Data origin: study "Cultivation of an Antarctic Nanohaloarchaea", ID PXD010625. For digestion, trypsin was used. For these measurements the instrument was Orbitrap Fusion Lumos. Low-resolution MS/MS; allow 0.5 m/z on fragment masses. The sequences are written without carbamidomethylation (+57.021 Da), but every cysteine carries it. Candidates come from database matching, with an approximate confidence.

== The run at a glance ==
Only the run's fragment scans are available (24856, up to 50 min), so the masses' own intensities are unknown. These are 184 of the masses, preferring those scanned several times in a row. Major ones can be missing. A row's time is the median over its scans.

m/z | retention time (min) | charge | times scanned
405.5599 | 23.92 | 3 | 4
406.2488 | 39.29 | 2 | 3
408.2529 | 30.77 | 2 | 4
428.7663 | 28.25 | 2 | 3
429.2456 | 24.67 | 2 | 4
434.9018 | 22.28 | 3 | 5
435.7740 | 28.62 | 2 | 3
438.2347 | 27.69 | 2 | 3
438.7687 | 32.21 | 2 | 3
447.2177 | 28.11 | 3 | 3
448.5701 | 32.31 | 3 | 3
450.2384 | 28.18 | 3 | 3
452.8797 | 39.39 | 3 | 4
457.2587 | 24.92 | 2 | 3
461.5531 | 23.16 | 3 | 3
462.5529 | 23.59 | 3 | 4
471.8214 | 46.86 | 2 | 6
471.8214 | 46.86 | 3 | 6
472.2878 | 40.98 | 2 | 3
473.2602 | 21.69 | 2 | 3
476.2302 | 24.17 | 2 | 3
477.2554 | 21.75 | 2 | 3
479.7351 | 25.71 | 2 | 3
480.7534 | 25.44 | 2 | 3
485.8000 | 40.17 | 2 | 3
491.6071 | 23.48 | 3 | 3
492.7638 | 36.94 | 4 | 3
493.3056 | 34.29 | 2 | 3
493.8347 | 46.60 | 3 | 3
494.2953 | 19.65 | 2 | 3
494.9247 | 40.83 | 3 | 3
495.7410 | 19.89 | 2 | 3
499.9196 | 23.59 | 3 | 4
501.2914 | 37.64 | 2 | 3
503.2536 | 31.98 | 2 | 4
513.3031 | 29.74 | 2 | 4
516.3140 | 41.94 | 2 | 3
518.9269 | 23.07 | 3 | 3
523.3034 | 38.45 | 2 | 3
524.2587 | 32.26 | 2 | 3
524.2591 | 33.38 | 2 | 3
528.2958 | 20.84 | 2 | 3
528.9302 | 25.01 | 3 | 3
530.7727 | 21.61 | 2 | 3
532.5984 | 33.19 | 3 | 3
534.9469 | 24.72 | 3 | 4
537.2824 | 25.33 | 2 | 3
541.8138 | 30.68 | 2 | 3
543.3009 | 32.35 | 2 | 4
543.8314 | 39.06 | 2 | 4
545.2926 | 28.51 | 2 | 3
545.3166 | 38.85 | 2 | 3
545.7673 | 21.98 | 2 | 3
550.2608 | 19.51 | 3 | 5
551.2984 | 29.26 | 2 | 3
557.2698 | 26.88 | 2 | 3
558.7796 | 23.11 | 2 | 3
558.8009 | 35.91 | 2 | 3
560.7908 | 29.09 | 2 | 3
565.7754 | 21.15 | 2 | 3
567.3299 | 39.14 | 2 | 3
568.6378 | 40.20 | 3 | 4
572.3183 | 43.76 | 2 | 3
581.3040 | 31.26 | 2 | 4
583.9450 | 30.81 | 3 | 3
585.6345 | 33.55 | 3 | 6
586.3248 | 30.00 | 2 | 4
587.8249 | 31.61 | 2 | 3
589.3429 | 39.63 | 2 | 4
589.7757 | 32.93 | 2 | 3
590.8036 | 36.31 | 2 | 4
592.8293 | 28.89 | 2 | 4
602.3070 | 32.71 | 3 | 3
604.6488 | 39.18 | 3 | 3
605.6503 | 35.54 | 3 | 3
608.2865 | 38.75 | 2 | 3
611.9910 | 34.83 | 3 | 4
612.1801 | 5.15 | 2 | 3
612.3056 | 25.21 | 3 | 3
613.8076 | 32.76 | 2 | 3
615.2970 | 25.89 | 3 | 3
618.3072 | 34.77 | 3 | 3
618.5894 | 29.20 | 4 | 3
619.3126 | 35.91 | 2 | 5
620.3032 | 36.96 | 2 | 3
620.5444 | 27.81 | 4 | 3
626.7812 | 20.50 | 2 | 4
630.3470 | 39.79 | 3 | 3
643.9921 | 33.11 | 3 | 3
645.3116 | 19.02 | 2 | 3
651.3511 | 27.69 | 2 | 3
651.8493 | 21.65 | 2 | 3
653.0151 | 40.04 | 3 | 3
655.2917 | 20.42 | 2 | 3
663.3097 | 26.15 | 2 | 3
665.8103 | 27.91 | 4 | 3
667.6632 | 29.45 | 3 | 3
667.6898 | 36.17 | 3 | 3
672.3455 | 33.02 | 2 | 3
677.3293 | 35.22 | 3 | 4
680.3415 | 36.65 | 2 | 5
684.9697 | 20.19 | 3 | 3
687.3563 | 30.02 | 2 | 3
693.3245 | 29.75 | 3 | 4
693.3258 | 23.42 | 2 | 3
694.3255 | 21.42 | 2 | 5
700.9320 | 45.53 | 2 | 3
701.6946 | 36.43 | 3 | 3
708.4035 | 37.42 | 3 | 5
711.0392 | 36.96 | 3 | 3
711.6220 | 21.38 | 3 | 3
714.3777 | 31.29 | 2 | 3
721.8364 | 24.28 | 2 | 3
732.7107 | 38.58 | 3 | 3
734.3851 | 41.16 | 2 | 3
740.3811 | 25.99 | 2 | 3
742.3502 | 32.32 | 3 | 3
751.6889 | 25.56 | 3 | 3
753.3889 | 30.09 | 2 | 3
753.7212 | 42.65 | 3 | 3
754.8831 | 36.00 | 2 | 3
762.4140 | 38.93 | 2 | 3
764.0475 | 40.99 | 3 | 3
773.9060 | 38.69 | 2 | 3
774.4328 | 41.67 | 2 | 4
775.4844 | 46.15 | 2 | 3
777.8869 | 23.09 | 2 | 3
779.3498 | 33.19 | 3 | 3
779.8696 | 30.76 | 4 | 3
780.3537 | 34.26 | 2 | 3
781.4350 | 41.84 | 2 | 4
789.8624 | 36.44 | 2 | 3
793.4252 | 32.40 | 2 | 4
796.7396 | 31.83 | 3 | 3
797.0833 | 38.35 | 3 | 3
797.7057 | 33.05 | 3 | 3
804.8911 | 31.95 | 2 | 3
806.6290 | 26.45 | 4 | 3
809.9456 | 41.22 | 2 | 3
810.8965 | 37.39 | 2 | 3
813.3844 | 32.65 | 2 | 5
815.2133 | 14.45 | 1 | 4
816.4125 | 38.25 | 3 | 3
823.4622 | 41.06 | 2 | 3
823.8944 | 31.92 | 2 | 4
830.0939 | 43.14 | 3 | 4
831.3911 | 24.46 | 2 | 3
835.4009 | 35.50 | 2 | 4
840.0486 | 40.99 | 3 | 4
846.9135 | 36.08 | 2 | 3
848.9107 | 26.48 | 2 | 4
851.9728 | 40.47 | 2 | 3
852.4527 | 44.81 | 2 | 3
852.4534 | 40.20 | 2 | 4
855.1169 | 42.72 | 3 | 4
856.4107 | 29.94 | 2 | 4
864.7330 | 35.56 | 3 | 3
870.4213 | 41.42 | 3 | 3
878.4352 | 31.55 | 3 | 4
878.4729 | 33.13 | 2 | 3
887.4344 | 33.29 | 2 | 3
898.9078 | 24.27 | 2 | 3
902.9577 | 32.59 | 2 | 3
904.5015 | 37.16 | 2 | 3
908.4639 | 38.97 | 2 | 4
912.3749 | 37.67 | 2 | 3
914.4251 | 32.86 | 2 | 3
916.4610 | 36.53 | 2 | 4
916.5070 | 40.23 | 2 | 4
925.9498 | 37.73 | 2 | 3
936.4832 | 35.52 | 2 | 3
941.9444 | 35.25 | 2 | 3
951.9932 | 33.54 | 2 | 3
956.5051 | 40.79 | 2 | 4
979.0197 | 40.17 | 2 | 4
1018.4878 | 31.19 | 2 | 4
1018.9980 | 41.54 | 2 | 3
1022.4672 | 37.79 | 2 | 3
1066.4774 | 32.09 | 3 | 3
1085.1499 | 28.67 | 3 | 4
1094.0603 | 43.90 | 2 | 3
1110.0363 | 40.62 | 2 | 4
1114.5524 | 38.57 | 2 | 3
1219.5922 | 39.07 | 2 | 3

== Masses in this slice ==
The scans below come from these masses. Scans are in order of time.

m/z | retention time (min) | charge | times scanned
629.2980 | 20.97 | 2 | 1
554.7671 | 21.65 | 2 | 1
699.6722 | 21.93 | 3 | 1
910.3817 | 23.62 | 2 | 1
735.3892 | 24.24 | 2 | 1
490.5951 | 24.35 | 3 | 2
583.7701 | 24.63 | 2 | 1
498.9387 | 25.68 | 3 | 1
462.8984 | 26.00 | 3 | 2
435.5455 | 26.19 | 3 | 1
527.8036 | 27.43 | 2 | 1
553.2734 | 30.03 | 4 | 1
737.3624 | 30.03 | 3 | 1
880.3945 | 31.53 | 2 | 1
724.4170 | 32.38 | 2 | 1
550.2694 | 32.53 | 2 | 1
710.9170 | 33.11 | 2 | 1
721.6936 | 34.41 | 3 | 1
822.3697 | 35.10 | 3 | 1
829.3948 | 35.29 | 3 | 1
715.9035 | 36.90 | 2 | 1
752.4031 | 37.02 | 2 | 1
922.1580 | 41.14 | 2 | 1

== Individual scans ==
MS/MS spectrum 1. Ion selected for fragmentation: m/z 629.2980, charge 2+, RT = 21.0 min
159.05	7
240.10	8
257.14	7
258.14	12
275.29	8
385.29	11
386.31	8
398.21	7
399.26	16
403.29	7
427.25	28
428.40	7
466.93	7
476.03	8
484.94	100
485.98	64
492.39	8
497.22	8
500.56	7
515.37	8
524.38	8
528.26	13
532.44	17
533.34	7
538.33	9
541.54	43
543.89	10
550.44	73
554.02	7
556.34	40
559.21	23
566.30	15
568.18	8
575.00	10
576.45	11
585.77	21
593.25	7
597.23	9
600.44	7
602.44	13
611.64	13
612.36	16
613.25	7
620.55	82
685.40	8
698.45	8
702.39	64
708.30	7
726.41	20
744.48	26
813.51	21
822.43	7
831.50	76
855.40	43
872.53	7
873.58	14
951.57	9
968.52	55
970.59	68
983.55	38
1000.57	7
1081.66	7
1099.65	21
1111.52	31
Peptide call: SAMHEGLEQQK
Reliability: 0.99
Fragment ions: 159.05 (b2) | 257.14 (y2-H2O) | 258.14 (y2-NH3) | 275.29 (y2) | 385.29 (y3-H2O) | 399.26 (a4) | 403.29 (y3) | 427.25 (b4) | 428.40 (b4 M+1) | 484.94 (y8²⁺) | 492.39 (b9²⁺) | 515.37 (y4-NH3) | 528.26 (a5) | 532.44 (y4) | 533.34 (y4 M+1) | 538.33 (b5-H2O) | 550.44 (y9²⁺) | 556.34 (b5 or b10²⁺) | 585.77 (y10²⁺) | 620.55 (parent-H2O²⁺) | 685.40 (y6-NH3) | 698.45 (a7) | 702.39 (y6) | 708.30 (b7-H2O) | 726.41 (b7) | 813.51 (y7-H2O) | 831.50 (y7) | 855.40 (b8) | 951.57 (y8-NH3) | 968.52 (y8) | 983.55 (b9) | 1081.66 (y9-H2O) | 1099.65 (y9) | 1111.52 (b10)

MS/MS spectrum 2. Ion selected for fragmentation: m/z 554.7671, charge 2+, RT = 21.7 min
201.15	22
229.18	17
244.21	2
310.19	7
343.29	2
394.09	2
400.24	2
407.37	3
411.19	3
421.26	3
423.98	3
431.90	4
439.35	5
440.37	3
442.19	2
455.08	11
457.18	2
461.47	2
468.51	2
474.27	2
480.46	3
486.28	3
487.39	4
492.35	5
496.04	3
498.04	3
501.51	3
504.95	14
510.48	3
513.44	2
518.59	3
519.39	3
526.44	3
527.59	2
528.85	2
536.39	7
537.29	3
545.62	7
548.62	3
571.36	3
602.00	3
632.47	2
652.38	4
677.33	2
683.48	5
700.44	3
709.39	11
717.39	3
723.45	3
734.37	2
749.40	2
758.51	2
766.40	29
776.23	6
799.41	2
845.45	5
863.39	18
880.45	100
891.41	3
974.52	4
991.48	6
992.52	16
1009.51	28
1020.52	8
Peptide call: VENGGVNEYK
Reliability: 0.99
Fragment ions: 201.15 (a2) | 229.18 (b2) | 310.19 (y2) | 343.29 (b3) | 400.24 (b4) | 421.26 (y3-H2O) | 457.18 (b5) | 709.39 (y6) | 749.40 (y7-NH3) | 766.40 (y7) | 799.41 (b8) | 863.39 (y8-NH3) | 880.45 (y8) | 991.48 (y9-H2O) | 992.52 (y9-NH3) | 1009.51 (y9)

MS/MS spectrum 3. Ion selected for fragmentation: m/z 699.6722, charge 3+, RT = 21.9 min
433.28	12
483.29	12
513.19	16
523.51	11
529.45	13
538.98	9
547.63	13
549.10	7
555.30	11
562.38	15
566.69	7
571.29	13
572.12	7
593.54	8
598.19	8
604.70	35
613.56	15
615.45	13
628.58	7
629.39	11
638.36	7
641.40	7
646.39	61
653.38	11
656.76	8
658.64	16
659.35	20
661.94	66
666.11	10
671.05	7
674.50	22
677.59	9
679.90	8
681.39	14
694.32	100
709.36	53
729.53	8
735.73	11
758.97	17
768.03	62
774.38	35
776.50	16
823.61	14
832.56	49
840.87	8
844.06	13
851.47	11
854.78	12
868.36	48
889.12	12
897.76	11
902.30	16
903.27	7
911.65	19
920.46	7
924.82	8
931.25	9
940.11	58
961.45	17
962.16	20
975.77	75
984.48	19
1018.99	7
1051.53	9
Peptide call: RVSGPPDGGVERDPDEASGAK isolated at M+1
Reliability: 0.99
Fragment ions: 433.28 (y5) | 523.51 (y10²⁺) | 562.38 (y6) | 604.70 (b12²⁺) | 628.58 (y12-H2O²⁺) | 656.76 (y13-H2O²⁺) | 659.35 (y7-H2O) | 661.94 (b13²⁺) | 666.11 (y13²⁺) | 694.32 (y14²⁺) | 709.36 (b7) | 768.03 (b15²⁺) | 774.38 (y8) | 823.61 (b9 or b16-H2O²⁺) | 832.56 (b16²⁺) | 868.36 (b17²⁺) | 911.65 (b18²⁺) | 940.11 (b19²⁺) | 975.77 (b20²⁺) | 1051.53 (b11)

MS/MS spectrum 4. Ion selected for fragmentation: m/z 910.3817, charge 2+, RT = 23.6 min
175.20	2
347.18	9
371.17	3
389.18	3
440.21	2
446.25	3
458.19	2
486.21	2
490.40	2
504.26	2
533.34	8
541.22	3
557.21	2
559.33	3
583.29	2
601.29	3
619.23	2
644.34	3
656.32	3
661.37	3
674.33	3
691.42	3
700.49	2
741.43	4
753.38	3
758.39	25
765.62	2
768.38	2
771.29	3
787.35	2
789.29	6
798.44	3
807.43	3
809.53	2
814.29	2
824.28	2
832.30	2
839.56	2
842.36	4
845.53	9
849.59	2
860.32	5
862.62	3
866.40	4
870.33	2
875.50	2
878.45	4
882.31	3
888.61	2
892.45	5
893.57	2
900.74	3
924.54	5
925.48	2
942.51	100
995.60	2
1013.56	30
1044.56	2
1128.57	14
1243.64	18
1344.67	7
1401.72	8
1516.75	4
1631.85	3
Peptide call: STDDGTDDAPSPQSVGDR
Reliability: 0.99
Fragment ions: 175.20 (y1) | 347.18 (y3) | 446.25 (y4) | 458.19 (b5-H2O) | 533.34 (y5) | 559.33 (b6-H2O) | 644.34 (y6-NH3) | 661.37 (y6) | 674.33 (b7-H2O) | 741.43 (y7-NH3) | 758.39 (y7) | 789.29 (b8-H2O) | 845.53 (y8) | 860.32 (b9-H2O) | 878.45 (b9) | 924.54 (y9-H2O) | 942.51 (y9) | 995.60 (y10-H2O) | 1013.56 (y10) | 1044.56 (b11-H2O) | 1128.57 (y11) | 1243.64 (y12) | 1344.67 (y13) | 1401.72 (y14) | 1516.75 (y15) | 1631.85 (y16)

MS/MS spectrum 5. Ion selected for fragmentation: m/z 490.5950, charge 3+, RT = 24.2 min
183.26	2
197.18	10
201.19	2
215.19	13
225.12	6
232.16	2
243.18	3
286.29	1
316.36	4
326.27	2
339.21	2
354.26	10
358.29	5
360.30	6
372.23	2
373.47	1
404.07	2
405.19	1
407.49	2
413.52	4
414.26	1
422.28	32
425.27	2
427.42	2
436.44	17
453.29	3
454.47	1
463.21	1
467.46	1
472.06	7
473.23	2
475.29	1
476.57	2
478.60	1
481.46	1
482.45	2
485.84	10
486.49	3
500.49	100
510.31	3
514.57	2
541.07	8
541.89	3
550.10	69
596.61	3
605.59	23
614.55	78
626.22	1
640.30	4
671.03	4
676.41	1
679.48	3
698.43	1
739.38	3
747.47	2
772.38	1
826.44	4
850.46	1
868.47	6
Peptide call: EIEVGVPDRDGRK
Reliability: 0.99
Fragment ions: 215.19 (a2) | 225.12 (b2-H2O) | 243.18 (b2) | 316.36 (y5²⁺) | 360.30 (y3) | 372.23 (b3) | 422.28 (y7²⁺) | 453.29 (b4-H2O) | 500.49 (y9²⁺) | 510.31 (b5-H2O) | 541.07 (y10-H2O²⁺) | 550.10 (y10²⁺) | 605.59 (y11-H2O²⁺) | 614.55 (y11²⁺) | 671.03 (y12²⁺)

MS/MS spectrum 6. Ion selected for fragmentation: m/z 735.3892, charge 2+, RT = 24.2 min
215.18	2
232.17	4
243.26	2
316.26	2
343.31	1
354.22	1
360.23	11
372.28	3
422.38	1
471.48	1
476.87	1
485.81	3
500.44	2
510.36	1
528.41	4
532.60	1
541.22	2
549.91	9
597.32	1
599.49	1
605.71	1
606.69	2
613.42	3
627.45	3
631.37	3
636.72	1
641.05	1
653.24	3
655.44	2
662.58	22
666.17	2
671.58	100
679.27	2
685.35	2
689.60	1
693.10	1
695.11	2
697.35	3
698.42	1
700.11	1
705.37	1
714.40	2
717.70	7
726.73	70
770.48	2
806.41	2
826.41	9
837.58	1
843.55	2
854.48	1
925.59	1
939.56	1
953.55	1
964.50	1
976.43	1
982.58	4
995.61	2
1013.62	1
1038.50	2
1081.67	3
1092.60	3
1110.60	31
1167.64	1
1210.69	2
Same neutral mass as scan 5, at another charge and at about the same time. The peaks in common include that scan's b3, y3 and y10²⁺.
Peptide call: EIEVGVPDRDGRK
Reliability: 0.99
Fragment ions: 360.23 (y3) | 372.28 (b3) | 528.41 (b5) | 549.91 (y10²⁺) | 613.42 (y5-H2O) | 627.45 (b6) | 631.37 (y5) | 726.73 (parent-H2O²⁺) | 826.41 (y7-NH3) | 843.55 (y7) | 982.58 (y9-NH3) | 1081.67 (y10-NH3) | 1092.60 (b10-H2O) | 1110.60 (b10) | 1210.69 (y11-NH3)

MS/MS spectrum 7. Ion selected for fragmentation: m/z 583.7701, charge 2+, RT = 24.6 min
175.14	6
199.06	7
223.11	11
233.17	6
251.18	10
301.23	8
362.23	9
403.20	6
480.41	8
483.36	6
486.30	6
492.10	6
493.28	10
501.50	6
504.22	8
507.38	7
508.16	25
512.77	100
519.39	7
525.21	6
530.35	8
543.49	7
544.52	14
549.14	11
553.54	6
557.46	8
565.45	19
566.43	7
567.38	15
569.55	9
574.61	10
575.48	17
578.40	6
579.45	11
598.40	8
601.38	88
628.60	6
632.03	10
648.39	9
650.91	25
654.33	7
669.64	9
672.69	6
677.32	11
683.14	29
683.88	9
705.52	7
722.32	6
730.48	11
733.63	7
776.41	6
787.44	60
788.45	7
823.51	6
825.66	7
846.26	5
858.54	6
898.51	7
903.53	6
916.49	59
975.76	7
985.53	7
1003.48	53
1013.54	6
Peptide call: YSEGEPSLER
Reliability: 0.99
Fragment ions: 175.14 (y1) | 223.11 (a2) | 233.17 (b2-H2O) | 251.18 (b2) | 301.23 (y5²⁺) | 362.23 (b3-H2O) | 486.30 (y4-H2O) | 493.28 (y9-H2O²⁺) | 504.22 (y4) | 574.61 (parent-H2O²⁺) | 601.38 (y5) | 722.32 (a7) | 730.48 (y6) | 787.44 (y7) | 788.45 (y7 M+1) | 898.51 (y8-H2O) | 916.49 (y8) | 985.53 (y9-H2O) | 1003.48 (y9)

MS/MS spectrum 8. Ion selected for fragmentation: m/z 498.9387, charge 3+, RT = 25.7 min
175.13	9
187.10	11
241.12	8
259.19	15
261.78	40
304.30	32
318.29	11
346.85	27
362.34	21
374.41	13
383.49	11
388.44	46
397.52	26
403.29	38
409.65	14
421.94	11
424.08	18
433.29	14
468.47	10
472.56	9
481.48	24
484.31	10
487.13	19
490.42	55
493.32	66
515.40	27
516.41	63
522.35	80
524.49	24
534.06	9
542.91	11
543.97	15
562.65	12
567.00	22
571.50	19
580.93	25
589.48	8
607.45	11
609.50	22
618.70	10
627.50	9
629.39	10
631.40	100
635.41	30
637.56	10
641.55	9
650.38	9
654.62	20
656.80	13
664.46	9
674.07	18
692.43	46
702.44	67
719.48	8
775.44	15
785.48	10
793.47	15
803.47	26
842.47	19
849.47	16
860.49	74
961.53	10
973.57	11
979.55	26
Peptide call: IRHDIGTADLVER
Reliability: 0.99
Fragment ions: 175.13 (y1) | 261.78 (b4²⁺) | 304.30 (y2) | 318.29 (b5²⁺) | 346.85 (b6²⁺) | 388.44 (b7-H2O²⁺) | 397.52 (b7²⁺) | 403.29 (y3) | 481.48 (b9-H2O²⁺) | 490.42 (b9²⁺) | 493.32 (parent-H2O³⁺) | 516.41 (y4) | 522.35 (b4) | 607.45 (a5) | 631.40 (y5) | 635.41 (b5) | 692.43 (b6) | 702.44 (y6) | 775.44 (b7-H2O) | 793.47 (b7) | 803.47 (y7) | 860.49 (y8) | 961.53 (b9-H2O) | 973.57 (y9) | 979.55 (b9)

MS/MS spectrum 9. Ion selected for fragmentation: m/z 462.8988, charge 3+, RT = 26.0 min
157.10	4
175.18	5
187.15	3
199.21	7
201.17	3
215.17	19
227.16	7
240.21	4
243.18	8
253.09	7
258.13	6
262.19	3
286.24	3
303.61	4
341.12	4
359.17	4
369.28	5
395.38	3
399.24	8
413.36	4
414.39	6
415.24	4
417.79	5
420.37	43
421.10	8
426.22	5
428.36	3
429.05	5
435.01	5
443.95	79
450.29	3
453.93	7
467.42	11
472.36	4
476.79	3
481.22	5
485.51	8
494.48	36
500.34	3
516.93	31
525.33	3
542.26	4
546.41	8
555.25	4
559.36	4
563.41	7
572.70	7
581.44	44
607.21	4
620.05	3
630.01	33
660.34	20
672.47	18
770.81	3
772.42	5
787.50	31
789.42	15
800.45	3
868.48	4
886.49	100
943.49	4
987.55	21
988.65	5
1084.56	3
Peptide call: IEGVTPENFHSR isolated at M+1
Reliability: 0.99
Fragment ions: 175.18 (y1) | 215.17 (a2) | 243.18 (b2) | 262.19 (y2) | 395.38 (y6²⁺) | 421.10 (b8²⁺) | 443.95 (y7²⁺) | 472.36 (a5) | 494.48 (y8²⁺ or b9²⁺) | 500.34 (b5) | 546.41 (y4) | 660.34 (y5) | 772.42 (y6-NH3) | 789.42 (y6) | 868.48 (y7-H2O) | 886.49 (y7) | 987.55 (y8 or b9)

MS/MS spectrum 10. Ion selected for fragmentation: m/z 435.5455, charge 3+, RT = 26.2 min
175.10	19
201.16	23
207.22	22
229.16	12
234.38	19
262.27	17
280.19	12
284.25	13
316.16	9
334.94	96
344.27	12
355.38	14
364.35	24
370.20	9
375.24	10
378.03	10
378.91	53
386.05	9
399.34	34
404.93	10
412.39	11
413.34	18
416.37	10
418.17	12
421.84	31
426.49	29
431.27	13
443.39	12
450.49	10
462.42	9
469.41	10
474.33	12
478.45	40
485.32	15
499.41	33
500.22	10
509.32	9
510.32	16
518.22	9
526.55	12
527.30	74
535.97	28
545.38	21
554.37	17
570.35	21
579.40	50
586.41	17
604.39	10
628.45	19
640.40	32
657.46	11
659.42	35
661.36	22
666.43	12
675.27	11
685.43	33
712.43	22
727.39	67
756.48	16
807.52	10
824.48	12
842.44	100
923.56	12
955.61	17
Peptide call: FSDLDSIQHSR
Reliability: 0.99
Fragment ions: 175.10 (y1) | 207.22 (a2) | 262.27 (y2) | 364.35 (y6²⁺) | 399.34 (y3) | 421.84 (y7²⁺) | 478.45 (y8²⁺) | 509.32 (y4-H2O) | 527.30 (y4) | 535.97 (y9²⁺) | 579.40 (y10²⁺) | 640.40 (y5) | 727.39 (y6) | 842.44 (y7) | 955.61 (y8)

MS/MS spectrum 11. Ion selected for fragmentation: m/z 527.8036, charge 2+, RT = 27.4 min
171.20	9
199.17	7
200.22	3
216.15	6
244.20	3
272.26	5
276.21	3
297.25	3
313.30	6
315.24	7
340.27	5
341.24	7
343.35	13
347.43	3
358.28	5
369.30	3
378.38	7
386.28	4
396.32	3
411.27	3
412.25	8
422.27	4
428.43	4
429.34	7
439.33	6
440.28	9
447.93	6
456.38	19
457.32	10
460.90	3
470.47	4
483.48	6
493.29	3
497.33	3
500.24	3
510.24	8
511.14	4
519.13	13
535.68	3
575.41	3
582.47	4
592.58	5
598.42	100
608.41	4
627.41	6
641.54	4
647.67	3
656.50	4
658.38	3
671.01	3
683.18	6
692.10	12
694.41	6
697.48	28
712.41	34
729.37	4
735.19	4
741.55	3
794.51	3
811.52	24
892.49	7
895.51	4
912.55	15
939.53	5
Peptide call: AATNVAALAPR
Reliability: 0.99
Fragment ions: 216.15 (a3) | 244.20 (b3) | 272.26 (y2) | 340.27 (b4-H2O) | 341.24 (b4-NH3) | 343.35 (y3) | 358.28 (b4) | 429.34 (a5) | 440.28 (b5-NH3) | 456.38 (y4) | 510.24 (b6-H2O) | 511.14 (b6-H2O M+1) | 519.13 (parent-H2O²⁺) | 598.42 (y6) | 694.41 (b8-H2O) | 697.48 (y7) | 712.41 (b8) | 794.51 (y8-NH3) | 811.52 (y8) | 895.51 (y9-NH3) | 912.55 (y9)

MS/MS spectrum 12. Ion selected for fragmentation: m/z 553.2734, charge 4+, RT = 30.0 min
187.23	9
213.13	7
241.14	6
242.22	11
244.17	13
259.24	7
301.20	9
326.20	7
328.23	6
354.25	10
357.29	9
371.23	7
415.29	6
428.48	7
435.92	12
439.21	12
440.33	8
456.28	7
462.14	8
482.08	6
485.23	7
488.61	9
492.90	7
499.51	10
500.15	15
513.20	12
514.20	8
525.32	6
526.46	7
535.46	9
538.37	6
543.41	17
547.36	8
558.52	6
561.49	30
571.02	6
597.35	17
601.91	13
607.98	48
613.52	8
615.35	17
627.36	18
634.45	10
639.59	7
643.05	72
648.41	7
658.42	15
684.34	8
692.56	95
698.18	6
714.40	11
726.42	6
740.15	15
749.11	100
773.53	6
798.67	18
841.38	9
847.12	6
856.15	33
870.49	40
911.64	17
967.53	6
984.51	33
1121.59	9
Peptide call: EELQDVLVYHNPDDGNKPK
Reliability: 0.99
Fragment ions: 241.14 (b2-H2O) | 244.17 (y2) | 259.24 (b2) | 354.25 (b3-H2O or y3-H2O) | 435.92 (y8²⁺) | 462.14 (y12³⁺) | 492.90 (y9²⁺) | 525.32 (y5-H2O) | 543.41 (y5) | 561.49 (y10²⁺) | 597.35 (b5-H2O) | 615.35 (b5) | 643.05 (y11²⁺) | 658.42 (y6) | 692.56 (y12²⁺) | 714.40 (b6) | 740.15 (y13-H2O²⁺) | 749.11 (y13²⁺) | 773.53 (y7) | 798.67 (y14²⁺) | 847.12 (y15-H2O²⁺) | 856.15 (y15²⁺) | 870.49 (y8) | 984.51 (y9) | 1121.59 (y10)

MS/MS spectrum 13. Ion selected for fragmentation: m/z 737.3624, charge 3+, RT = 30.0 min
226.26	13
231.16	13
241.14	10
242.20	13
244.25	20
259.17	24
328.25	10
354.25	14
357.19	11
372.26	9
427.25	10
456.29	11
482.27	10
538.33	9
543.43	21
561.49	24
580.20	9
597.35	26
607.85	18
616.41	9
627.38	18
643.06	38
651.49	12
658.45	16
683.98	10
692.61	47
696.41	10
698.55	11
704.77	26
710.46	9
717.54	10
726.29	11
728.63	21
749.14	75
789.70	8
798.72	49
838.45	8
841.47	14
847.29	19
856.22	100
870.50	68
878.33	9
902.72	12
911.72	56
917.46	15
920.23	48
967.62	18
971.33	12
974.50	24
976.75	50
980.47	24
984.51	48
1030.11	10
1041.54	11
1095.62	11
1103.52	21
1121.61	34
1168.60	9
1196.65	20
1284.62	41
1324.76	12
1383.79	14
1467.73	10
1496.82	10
Same neutral mass as scan 12, at another charge and at about the same time. Shared peaks include scan 12's y9, y10, y10²⁺, y11²⁺, y12²⁺, y13²⁺, y14²⁺ and y15²⁺.
Peptide call: EELQDVLVYHNPDDGNKPK
Reliability: 0.99
Fragment ions: 226.26 (y2-H2O) | 231.16 (a2) | 241.14 (b2-H2O) | 244.25 (y2) | 259.17 (b2) | 354.25 (b3-H2O or y3-H2O) | 372.26 (b3 or y3) | 482.27 (b4-H2O) | 543.43 (y5) | 561.49 (y10²⁺) | 597.35 (b5-H2O) | 643.06 (y11²⁺) | 651.49 (y17³⁺) | 658.45 (y6) | 692.61 (y12²⁺) | 696.41 (b6-H2O) | 710.46 (b12-H2O²⁺) | 749.14 (y13²⁺) | 798.72 (y14²⁺) | 856.22 (y15²⁺) | 870.50 (y8) | 920.23 (y16²⁺ or b16²⁺) | 976.75 (y17²⁺) | 984.51 (y9) | 1121.61 (y10) | 1284.62 (y11) | 1383.79 (y12) | 1496.82 (y13)

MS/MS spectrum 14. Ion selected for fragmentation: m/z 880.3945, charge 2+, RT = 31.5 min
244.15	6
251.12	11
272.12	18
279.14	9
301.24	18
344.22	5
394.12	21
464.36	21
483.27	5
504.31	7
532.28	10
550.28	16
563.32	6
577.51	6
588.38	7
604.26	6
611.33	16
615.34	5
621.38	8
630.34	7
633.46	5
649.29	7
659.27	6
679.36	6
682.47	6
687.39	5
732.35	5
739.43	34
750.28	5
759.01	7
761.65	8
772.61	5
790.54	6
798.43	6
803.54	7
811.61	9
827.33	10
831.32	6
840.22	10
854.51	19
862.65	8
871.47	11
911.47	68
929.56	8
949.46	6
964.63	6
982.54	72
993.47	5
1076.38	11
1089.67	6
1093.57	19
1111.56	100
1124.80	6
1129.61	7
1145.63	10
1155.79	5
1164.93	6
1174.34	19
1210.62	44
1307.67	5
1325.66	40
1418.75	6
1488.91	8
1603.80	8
Peptide call: unidentified

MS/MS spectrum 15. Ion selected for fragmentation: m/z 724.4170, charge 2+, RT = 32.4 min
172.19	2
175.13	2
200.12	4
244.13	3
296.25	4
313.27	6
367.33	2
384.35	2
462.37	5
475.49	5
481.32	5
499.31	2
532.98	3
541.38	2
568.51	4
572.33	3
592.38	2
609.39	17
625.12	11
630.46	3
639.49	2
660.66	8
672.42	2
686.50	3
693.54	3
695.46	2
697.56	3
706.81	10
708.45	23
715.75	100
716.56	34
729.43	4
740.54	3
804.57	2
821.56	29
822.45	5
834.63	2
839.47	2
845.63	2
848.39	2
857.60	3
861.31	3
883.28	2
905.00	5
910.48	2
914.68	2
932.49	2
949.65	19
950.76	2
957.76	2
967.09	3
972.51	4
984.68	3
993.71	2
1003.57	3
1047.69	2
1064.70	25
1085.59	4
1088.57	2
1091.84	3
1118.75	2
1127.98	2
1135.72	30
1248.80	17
Peptide call: QALADKLVFSTVR
Reliability: 0.99
Fragment ions: 172.19 (a2) | 175.13 (y1) | 200.12 (b2) | 296.25 (b3-NH3) | 313.27 (b3) | 367.33 (b4-NH3) | 462.37 (y4) | 475.49 (y8²⁺) | 481.32 (b5-H2O) | 499.31 (b5) | 532.98 (y9²⁺) | 568.51 (y10²⁺) | 592.38 (y5-NH3) | 609.39 (y5) | 625.12 (y11²⁺) | 660.66 (y12²⁺) | 708.45 (y6) | 715.75 (parent-H2O²⁺) | 740.54 (b7) | 804.57 (y7-NH3) | 821.56 (y7) | 839.47 (b8) | 949.65 (y8) | 950.76 (y8 M+1) | 1047.69 (y9-NH3) | 1064.70 (y9) | 1135.72 (y10) | 1248.80 (y11)

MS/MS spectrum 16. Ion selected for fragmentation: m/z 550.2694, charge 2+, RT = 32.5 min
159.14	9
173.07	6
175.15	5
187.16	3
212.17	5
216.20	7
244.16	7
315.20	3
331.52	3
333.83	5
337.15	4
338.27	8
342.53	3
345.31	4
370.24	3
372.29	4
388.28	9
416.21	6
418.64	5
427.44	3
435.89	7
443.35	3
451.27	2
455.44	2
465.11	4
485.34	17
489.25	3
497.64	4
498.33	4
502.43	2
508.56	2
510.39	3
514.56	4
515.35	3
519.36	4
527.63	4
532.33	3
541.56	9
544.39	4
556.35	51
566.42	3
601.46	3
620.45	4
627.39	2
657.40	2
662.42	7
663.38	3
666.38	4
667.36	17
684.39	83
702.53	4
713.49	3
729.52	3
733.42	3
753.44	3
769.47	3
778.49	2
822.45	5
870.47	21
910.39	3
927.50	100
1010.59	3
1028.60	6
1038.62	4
Peptide call: ATGWQAFYR
Reliability: 0.99
Fragment ions: 159.14 (immonium W) | 173.07 (b2) | 175.15 (y1) | 212.17 (b3-H2O) | 338.27 (y2) | 388.28 (a4) | 416.21 (b4) | 485.34 (y3) | 541.56 (parent-H2O²⁺) | 544.39 (b5) | 556.35 (y4) | 666.38 (y5-H2O) | 667.36 (y5-NH3) | 684.39 (y5) | 870.47 (y6) | 927.50 (y7) | 1010.59 (y8-H2O) | 1028.60 (y8)

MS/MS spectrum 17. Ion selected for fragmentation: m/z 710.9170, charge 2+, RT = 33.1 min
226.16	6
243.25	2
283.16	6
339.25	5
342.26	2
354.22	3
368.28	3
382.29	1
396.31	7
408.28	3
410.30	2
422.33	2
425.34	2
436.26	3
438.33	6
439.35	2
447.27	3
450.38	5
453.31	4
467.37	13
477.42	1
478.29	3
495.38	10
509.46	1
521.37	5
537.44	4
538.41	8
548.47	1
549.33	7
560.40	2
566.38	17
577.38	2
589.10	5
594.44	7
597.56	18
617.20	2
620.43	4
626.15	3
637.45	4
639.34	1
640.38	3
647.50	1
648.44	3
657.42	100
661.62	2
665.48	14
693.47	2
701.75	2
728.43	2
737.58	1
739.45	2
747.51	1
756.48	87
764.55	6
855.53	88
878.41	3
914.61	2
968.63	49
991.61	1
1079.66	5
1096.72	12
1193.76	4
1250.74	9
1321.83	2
Peptide call: VAGPQLVVPISNAR
Reliability: 0.99
Fragment ions: 342.26 (y3-H2O) | 436.26 (b5-NH3) | 447.27 (y4) | 453.31 (b5) | 538.41 (a6) | 549.33 (b6-NH3) | 560.40 (y5) | 566.38 (b6) | 597.56 (y11²⁺) | 626.15 (y12²⁺) | 637.45 (a7) | 640.38 (y6-NH3) | 648.44 (b7-NH3) | 657.42 (y6) | 665.48 (b7) | 747.51 (b8-NH3) | 756.48 (y7) | 764.55 (b8) | 855.53 (y8) | 968.63 (y9) | 1079.66 (y10-NH3) | 1096.72 (y10) | 1193.76 (y11) | 1250.74 (y12)

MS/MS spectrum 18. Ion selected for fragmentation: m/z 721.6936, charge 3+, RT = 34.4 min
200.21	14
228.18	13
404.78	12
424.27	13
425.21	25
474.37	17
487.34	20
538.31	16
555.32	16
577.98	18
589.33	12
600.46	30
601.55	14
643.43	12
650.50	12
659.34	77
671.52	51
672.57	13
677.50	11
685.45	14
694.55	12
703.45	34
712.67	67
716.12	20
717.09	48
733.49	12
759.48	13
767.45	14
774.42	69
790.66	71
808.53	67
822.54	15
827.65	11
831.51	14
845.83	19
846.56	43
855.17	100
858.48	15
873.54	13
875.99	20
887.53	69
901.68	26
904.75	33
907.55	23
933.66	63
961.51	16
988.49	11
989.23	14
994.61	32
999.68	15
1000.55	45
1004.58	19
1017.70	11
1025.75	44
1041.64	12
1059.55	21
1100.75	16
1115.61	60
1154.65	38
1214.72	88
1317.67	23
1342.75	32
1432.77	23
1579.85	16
Peptide call: IGQGVEFDYCSVHAIQALR
Reliability: 0.99
Fragment ions: 228.18 (b5²⁺) | 404.78 (y7²⁺) | 487.34 (y4) | 577.98 (y10²⁺) | 600.46 (y5) | 601.55 (y5 M+1) | 650.50 (y11-H2O²⁺) | 659.34 (y11²⁺) | 671.52 (y6) | 672.57 (y6 M+1) | 703.45 (a7) | 717.09 (y12²⁺) | 790.66 (y13²⁺) | 808.53 (y7) | 855.17 (y14²⁺) | 904.75 (y15²⁺) | 907.55 (y8) | 994.61 (y9) | 1025.75 (y18²⁺) | 1154.65 (y10) | 1317.67 (y11) | 1432.77 (y12) | 1579.85 (y13)

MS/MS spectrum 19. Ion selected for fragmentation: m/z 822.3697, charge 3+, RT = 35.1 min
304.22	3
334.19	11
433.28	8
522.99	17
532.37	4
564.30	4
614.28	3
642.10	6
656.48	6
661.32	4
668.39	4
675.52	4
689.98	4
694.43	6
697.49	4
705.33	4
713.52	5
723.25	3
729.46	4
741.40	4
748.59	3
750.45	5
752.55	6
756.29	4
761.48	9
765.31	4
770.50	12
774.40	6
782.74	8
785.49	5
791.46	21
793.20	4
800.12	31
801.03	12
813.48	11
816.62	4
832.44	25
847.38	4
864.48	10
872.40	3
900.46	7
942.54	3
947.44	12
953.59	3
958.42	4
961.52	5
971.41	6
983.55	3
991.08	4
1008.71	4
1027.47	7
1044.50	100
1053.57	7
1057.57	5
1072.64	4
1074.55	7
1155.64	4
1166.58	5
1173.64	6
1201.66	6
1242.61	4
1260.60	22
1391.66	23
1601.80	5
Peptide call: GLYVMGENPIMSEPDGNEVEER
Reliability: 0.99
Fragment ions: 304.22 (y2) | 334.19 (b3) | 522.99 (y9²⁺) | 532.37 (y4) | 564.30 (b5) | 661.32 (y5) | 750.45 (b7) | 832.44 (y7) | 847.38 (b8-NH3) | 864.48 (b8) | 947.44 (y8) | 958.42 (b18-H2O²⁺) | 961.52 (b9) | 1027.47 (y9-NH3) | 1044.50 (y9) | 1072.64 (b20-H2O²⁺) | 1074.55 (b10) | 1173.64 (y10) | 1242.61 (y11-H2O) | 1260.60 (y11) | 1391.66 (y12) | 1601.80 (y14)

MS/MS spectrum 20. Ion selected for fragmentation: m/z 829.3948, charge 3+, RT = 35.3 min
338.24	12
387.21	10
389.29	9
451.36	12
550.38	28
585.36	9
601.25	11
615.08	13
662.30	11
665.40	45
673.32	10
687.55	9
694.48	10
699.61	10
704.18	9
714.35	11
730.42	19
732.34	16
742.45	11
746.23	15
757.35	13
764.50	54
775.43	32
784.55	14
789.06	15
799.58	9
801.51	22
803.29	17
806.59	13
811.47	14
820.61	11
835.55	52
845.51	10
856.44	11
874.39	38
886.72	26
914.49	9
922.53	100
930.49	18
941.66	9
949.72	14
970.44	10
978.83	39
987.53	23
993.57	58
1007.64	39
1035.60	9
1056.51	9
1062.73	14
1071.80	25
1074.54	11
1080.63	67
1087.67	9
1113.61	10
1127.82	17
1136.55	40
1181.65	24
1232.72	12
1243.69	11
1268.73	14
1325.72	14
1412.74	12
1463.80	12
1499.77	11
Peptide call: AADECDLVLSSGSTSASAVDVIYR
Reliability: 0.99
Fragment ions: 338.24 (y2) | 387.21 (b4) | 451.36 (y3) | 550.38 (y4) | 662.30 (b6) | 665.40 (y5) | 704.18 (b14²⁺) | 757.35 (b7-H2O) | 764.50 (y6) | 775.43 (b7) | 835.55 (y7) | 856.44 (b8-H2O or y17²⁺) | 874.39 (b8) | 922.53 (y8) | 970.44 (y19²⁺ or b9-NH3) | 987.53 (b9) | 993.57 (y9) | 1056.51 (b10-H2O) | 1074.54 (b10) | 1080.63 (y10) | 1181.65 (y11) | 1268.73 (y12) | 1325.72 (y13) | 1412.74 (y14) | 1499.77 (y15)

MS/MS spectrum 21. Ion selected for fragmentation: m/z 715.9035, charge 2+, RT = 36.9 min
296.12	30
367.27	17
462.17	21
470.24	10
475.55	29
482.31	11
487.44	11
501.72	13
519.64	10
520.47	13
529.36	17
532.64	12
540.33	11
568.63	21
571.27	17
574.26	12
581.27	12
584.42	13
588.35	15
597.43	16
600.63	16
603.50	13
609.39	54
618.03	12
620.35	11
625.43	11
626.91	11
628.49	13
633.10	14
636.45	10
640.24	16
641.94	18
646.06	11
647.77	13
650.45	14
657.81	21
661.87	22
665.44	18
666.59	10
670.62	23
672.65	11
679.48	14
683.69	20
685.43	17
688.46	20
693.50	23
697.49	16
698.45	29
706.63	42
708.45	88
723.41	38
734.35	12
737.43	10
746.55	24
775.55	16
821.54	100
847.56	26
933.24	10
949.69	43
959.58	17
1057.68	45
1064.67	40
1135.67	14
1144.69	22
Against scan 15, the neutral mass is about 17.03 Da lighter. Recurring here: that scan's y4, y5, y6, y7, y8, y8²⁺, y9 and y10. Moved by the same mass: scan 15's b3 to 296.12, b5 to 482.31, b7 to 723.41.
Peptide call: [Gln->pyro-Glu]-QALADKLVFSTVR
Reliability: 0.99
Fragment ions: 296.12 (b3) | 367.27 (b4) | 462.17 (y4) | 475.55 (y8²⁺) | 482.31 (b5) | 609.39 (y5) | 706.63 (parent-H2O²⁺) | 708.45 (y6) | 723.41 (b7) | 821.54 (y7) | 949.69 (y8) | 1064.67 (y9) | 1135.67 (y10)

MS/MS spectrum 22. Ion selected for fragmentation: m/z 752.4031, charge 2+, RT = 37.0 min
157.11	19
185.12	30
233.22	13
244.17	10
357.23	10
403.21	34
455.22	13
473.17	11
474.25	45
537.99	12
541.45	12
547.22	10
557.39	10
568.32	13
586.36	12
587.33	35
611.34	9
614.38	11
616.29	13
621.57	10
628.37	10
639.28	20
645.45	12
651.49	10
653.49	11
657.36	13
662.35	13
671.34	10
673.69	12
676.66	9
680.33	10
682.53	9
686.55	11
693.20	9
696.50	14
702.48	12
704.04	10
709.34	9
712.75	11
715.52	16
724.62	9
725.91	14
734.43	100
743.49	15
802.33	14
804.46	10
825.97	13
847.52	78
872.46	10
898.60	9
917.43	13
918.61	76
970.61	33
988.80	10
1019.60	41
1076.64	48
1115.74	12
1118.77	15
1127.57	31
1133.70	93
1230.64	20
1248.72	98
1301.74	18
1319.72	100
Peptide call: ALADGGTALFIAPMR
Reliability: 0.99
Fragment ions: 157.11 (a2 or y1-H2O) | 185.12 (b2) | 403.21 (y3) | 474.25 (y4) | 568.32 (b7-H2O) | 586.36 (b7) | 587.33 (y5) | 639.28 (b8-H2O) | 657.36 (b8) | 734.43 (y6) | 743.49 (parent-H2O²⁺) | 847.52 (y7) | 917.43 (b10) | 918.61 (y8) | 1019.60 (y9) | 1076.64 (y10) | 1133.70 (y11) | 1230.64 (y12-H2O) | 1248.72 (y12) | 1301.74 (a14 or y13-H2O) | 1319.72 (y13)

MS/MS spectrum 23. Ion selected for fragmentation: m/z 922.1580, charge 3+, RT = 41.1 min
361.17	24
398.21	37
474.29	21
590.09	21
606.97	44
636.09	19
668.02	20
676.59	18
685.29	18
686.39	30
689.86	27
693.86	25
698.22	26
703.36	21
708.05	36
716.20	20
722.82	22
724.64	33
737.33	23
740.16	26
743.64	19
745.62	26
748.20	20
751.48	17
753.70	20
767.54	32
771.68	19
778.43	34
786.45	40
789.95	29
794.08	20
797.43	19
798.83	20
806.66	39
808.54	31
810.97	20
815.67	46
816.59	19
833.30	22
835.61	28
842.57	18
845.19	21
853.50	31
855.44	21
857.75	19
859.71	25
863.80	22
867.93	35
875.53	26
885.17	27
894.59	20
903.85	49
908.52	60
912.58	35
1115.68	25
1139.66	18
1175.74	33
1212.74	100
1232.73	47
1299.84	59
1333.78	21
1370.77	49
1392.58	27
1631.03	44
Peptide call: no confident match

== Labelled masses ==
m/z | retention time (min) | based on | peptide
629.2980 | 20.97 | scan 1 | SAMHEGLEQQK
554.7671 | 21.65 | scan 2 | VENGGVNEYK
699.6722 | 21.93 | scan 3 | RVSGPPDGGVERDPDEASGAK isolated at M+1
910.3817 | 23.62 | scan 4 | STDDGTDDAPSPQSVGDR
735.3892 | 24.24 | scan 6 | EIEVGVPDRDGRK
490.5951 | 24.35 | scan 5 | EIEVGVPDRDGRK
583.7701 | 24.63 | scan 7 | YSEGEPSLER
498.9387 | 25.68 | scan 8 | IRHDIGTADLVER
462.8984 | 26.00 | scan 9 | IEGVTPENFHSR isolated at M+1
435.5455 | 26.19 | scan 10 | FSDLDSIQHSR
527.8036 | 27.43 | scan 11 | AATNVAALAPR
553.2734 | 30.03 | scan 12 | EELQDVLVYHNPDDGNKPK
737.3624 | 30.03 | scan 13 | EELQDVLVYHNPDDGNKPK
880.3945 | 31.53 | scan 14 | no label
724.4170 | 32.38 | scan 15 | QALADKLVFSTVR
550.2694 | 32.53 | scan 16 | ATGWQAFYR
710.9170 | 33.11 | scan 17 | VAGPQLVVPISNAR
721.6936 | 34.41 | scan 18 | IGQGVEFDYCSVHAIQALR
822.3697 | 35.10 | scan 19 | GLYVMGENPIMSEPDGNEVEER
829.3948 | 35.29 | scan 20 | AADECDLVLSSGSTSASAVDVIYR
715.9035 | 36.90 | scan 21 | [Gln->pyro-Glu]-QALADKLVFSTVR
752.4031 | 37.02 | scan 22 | ALADGGTALFIAPMR
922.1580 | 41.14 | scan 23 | no label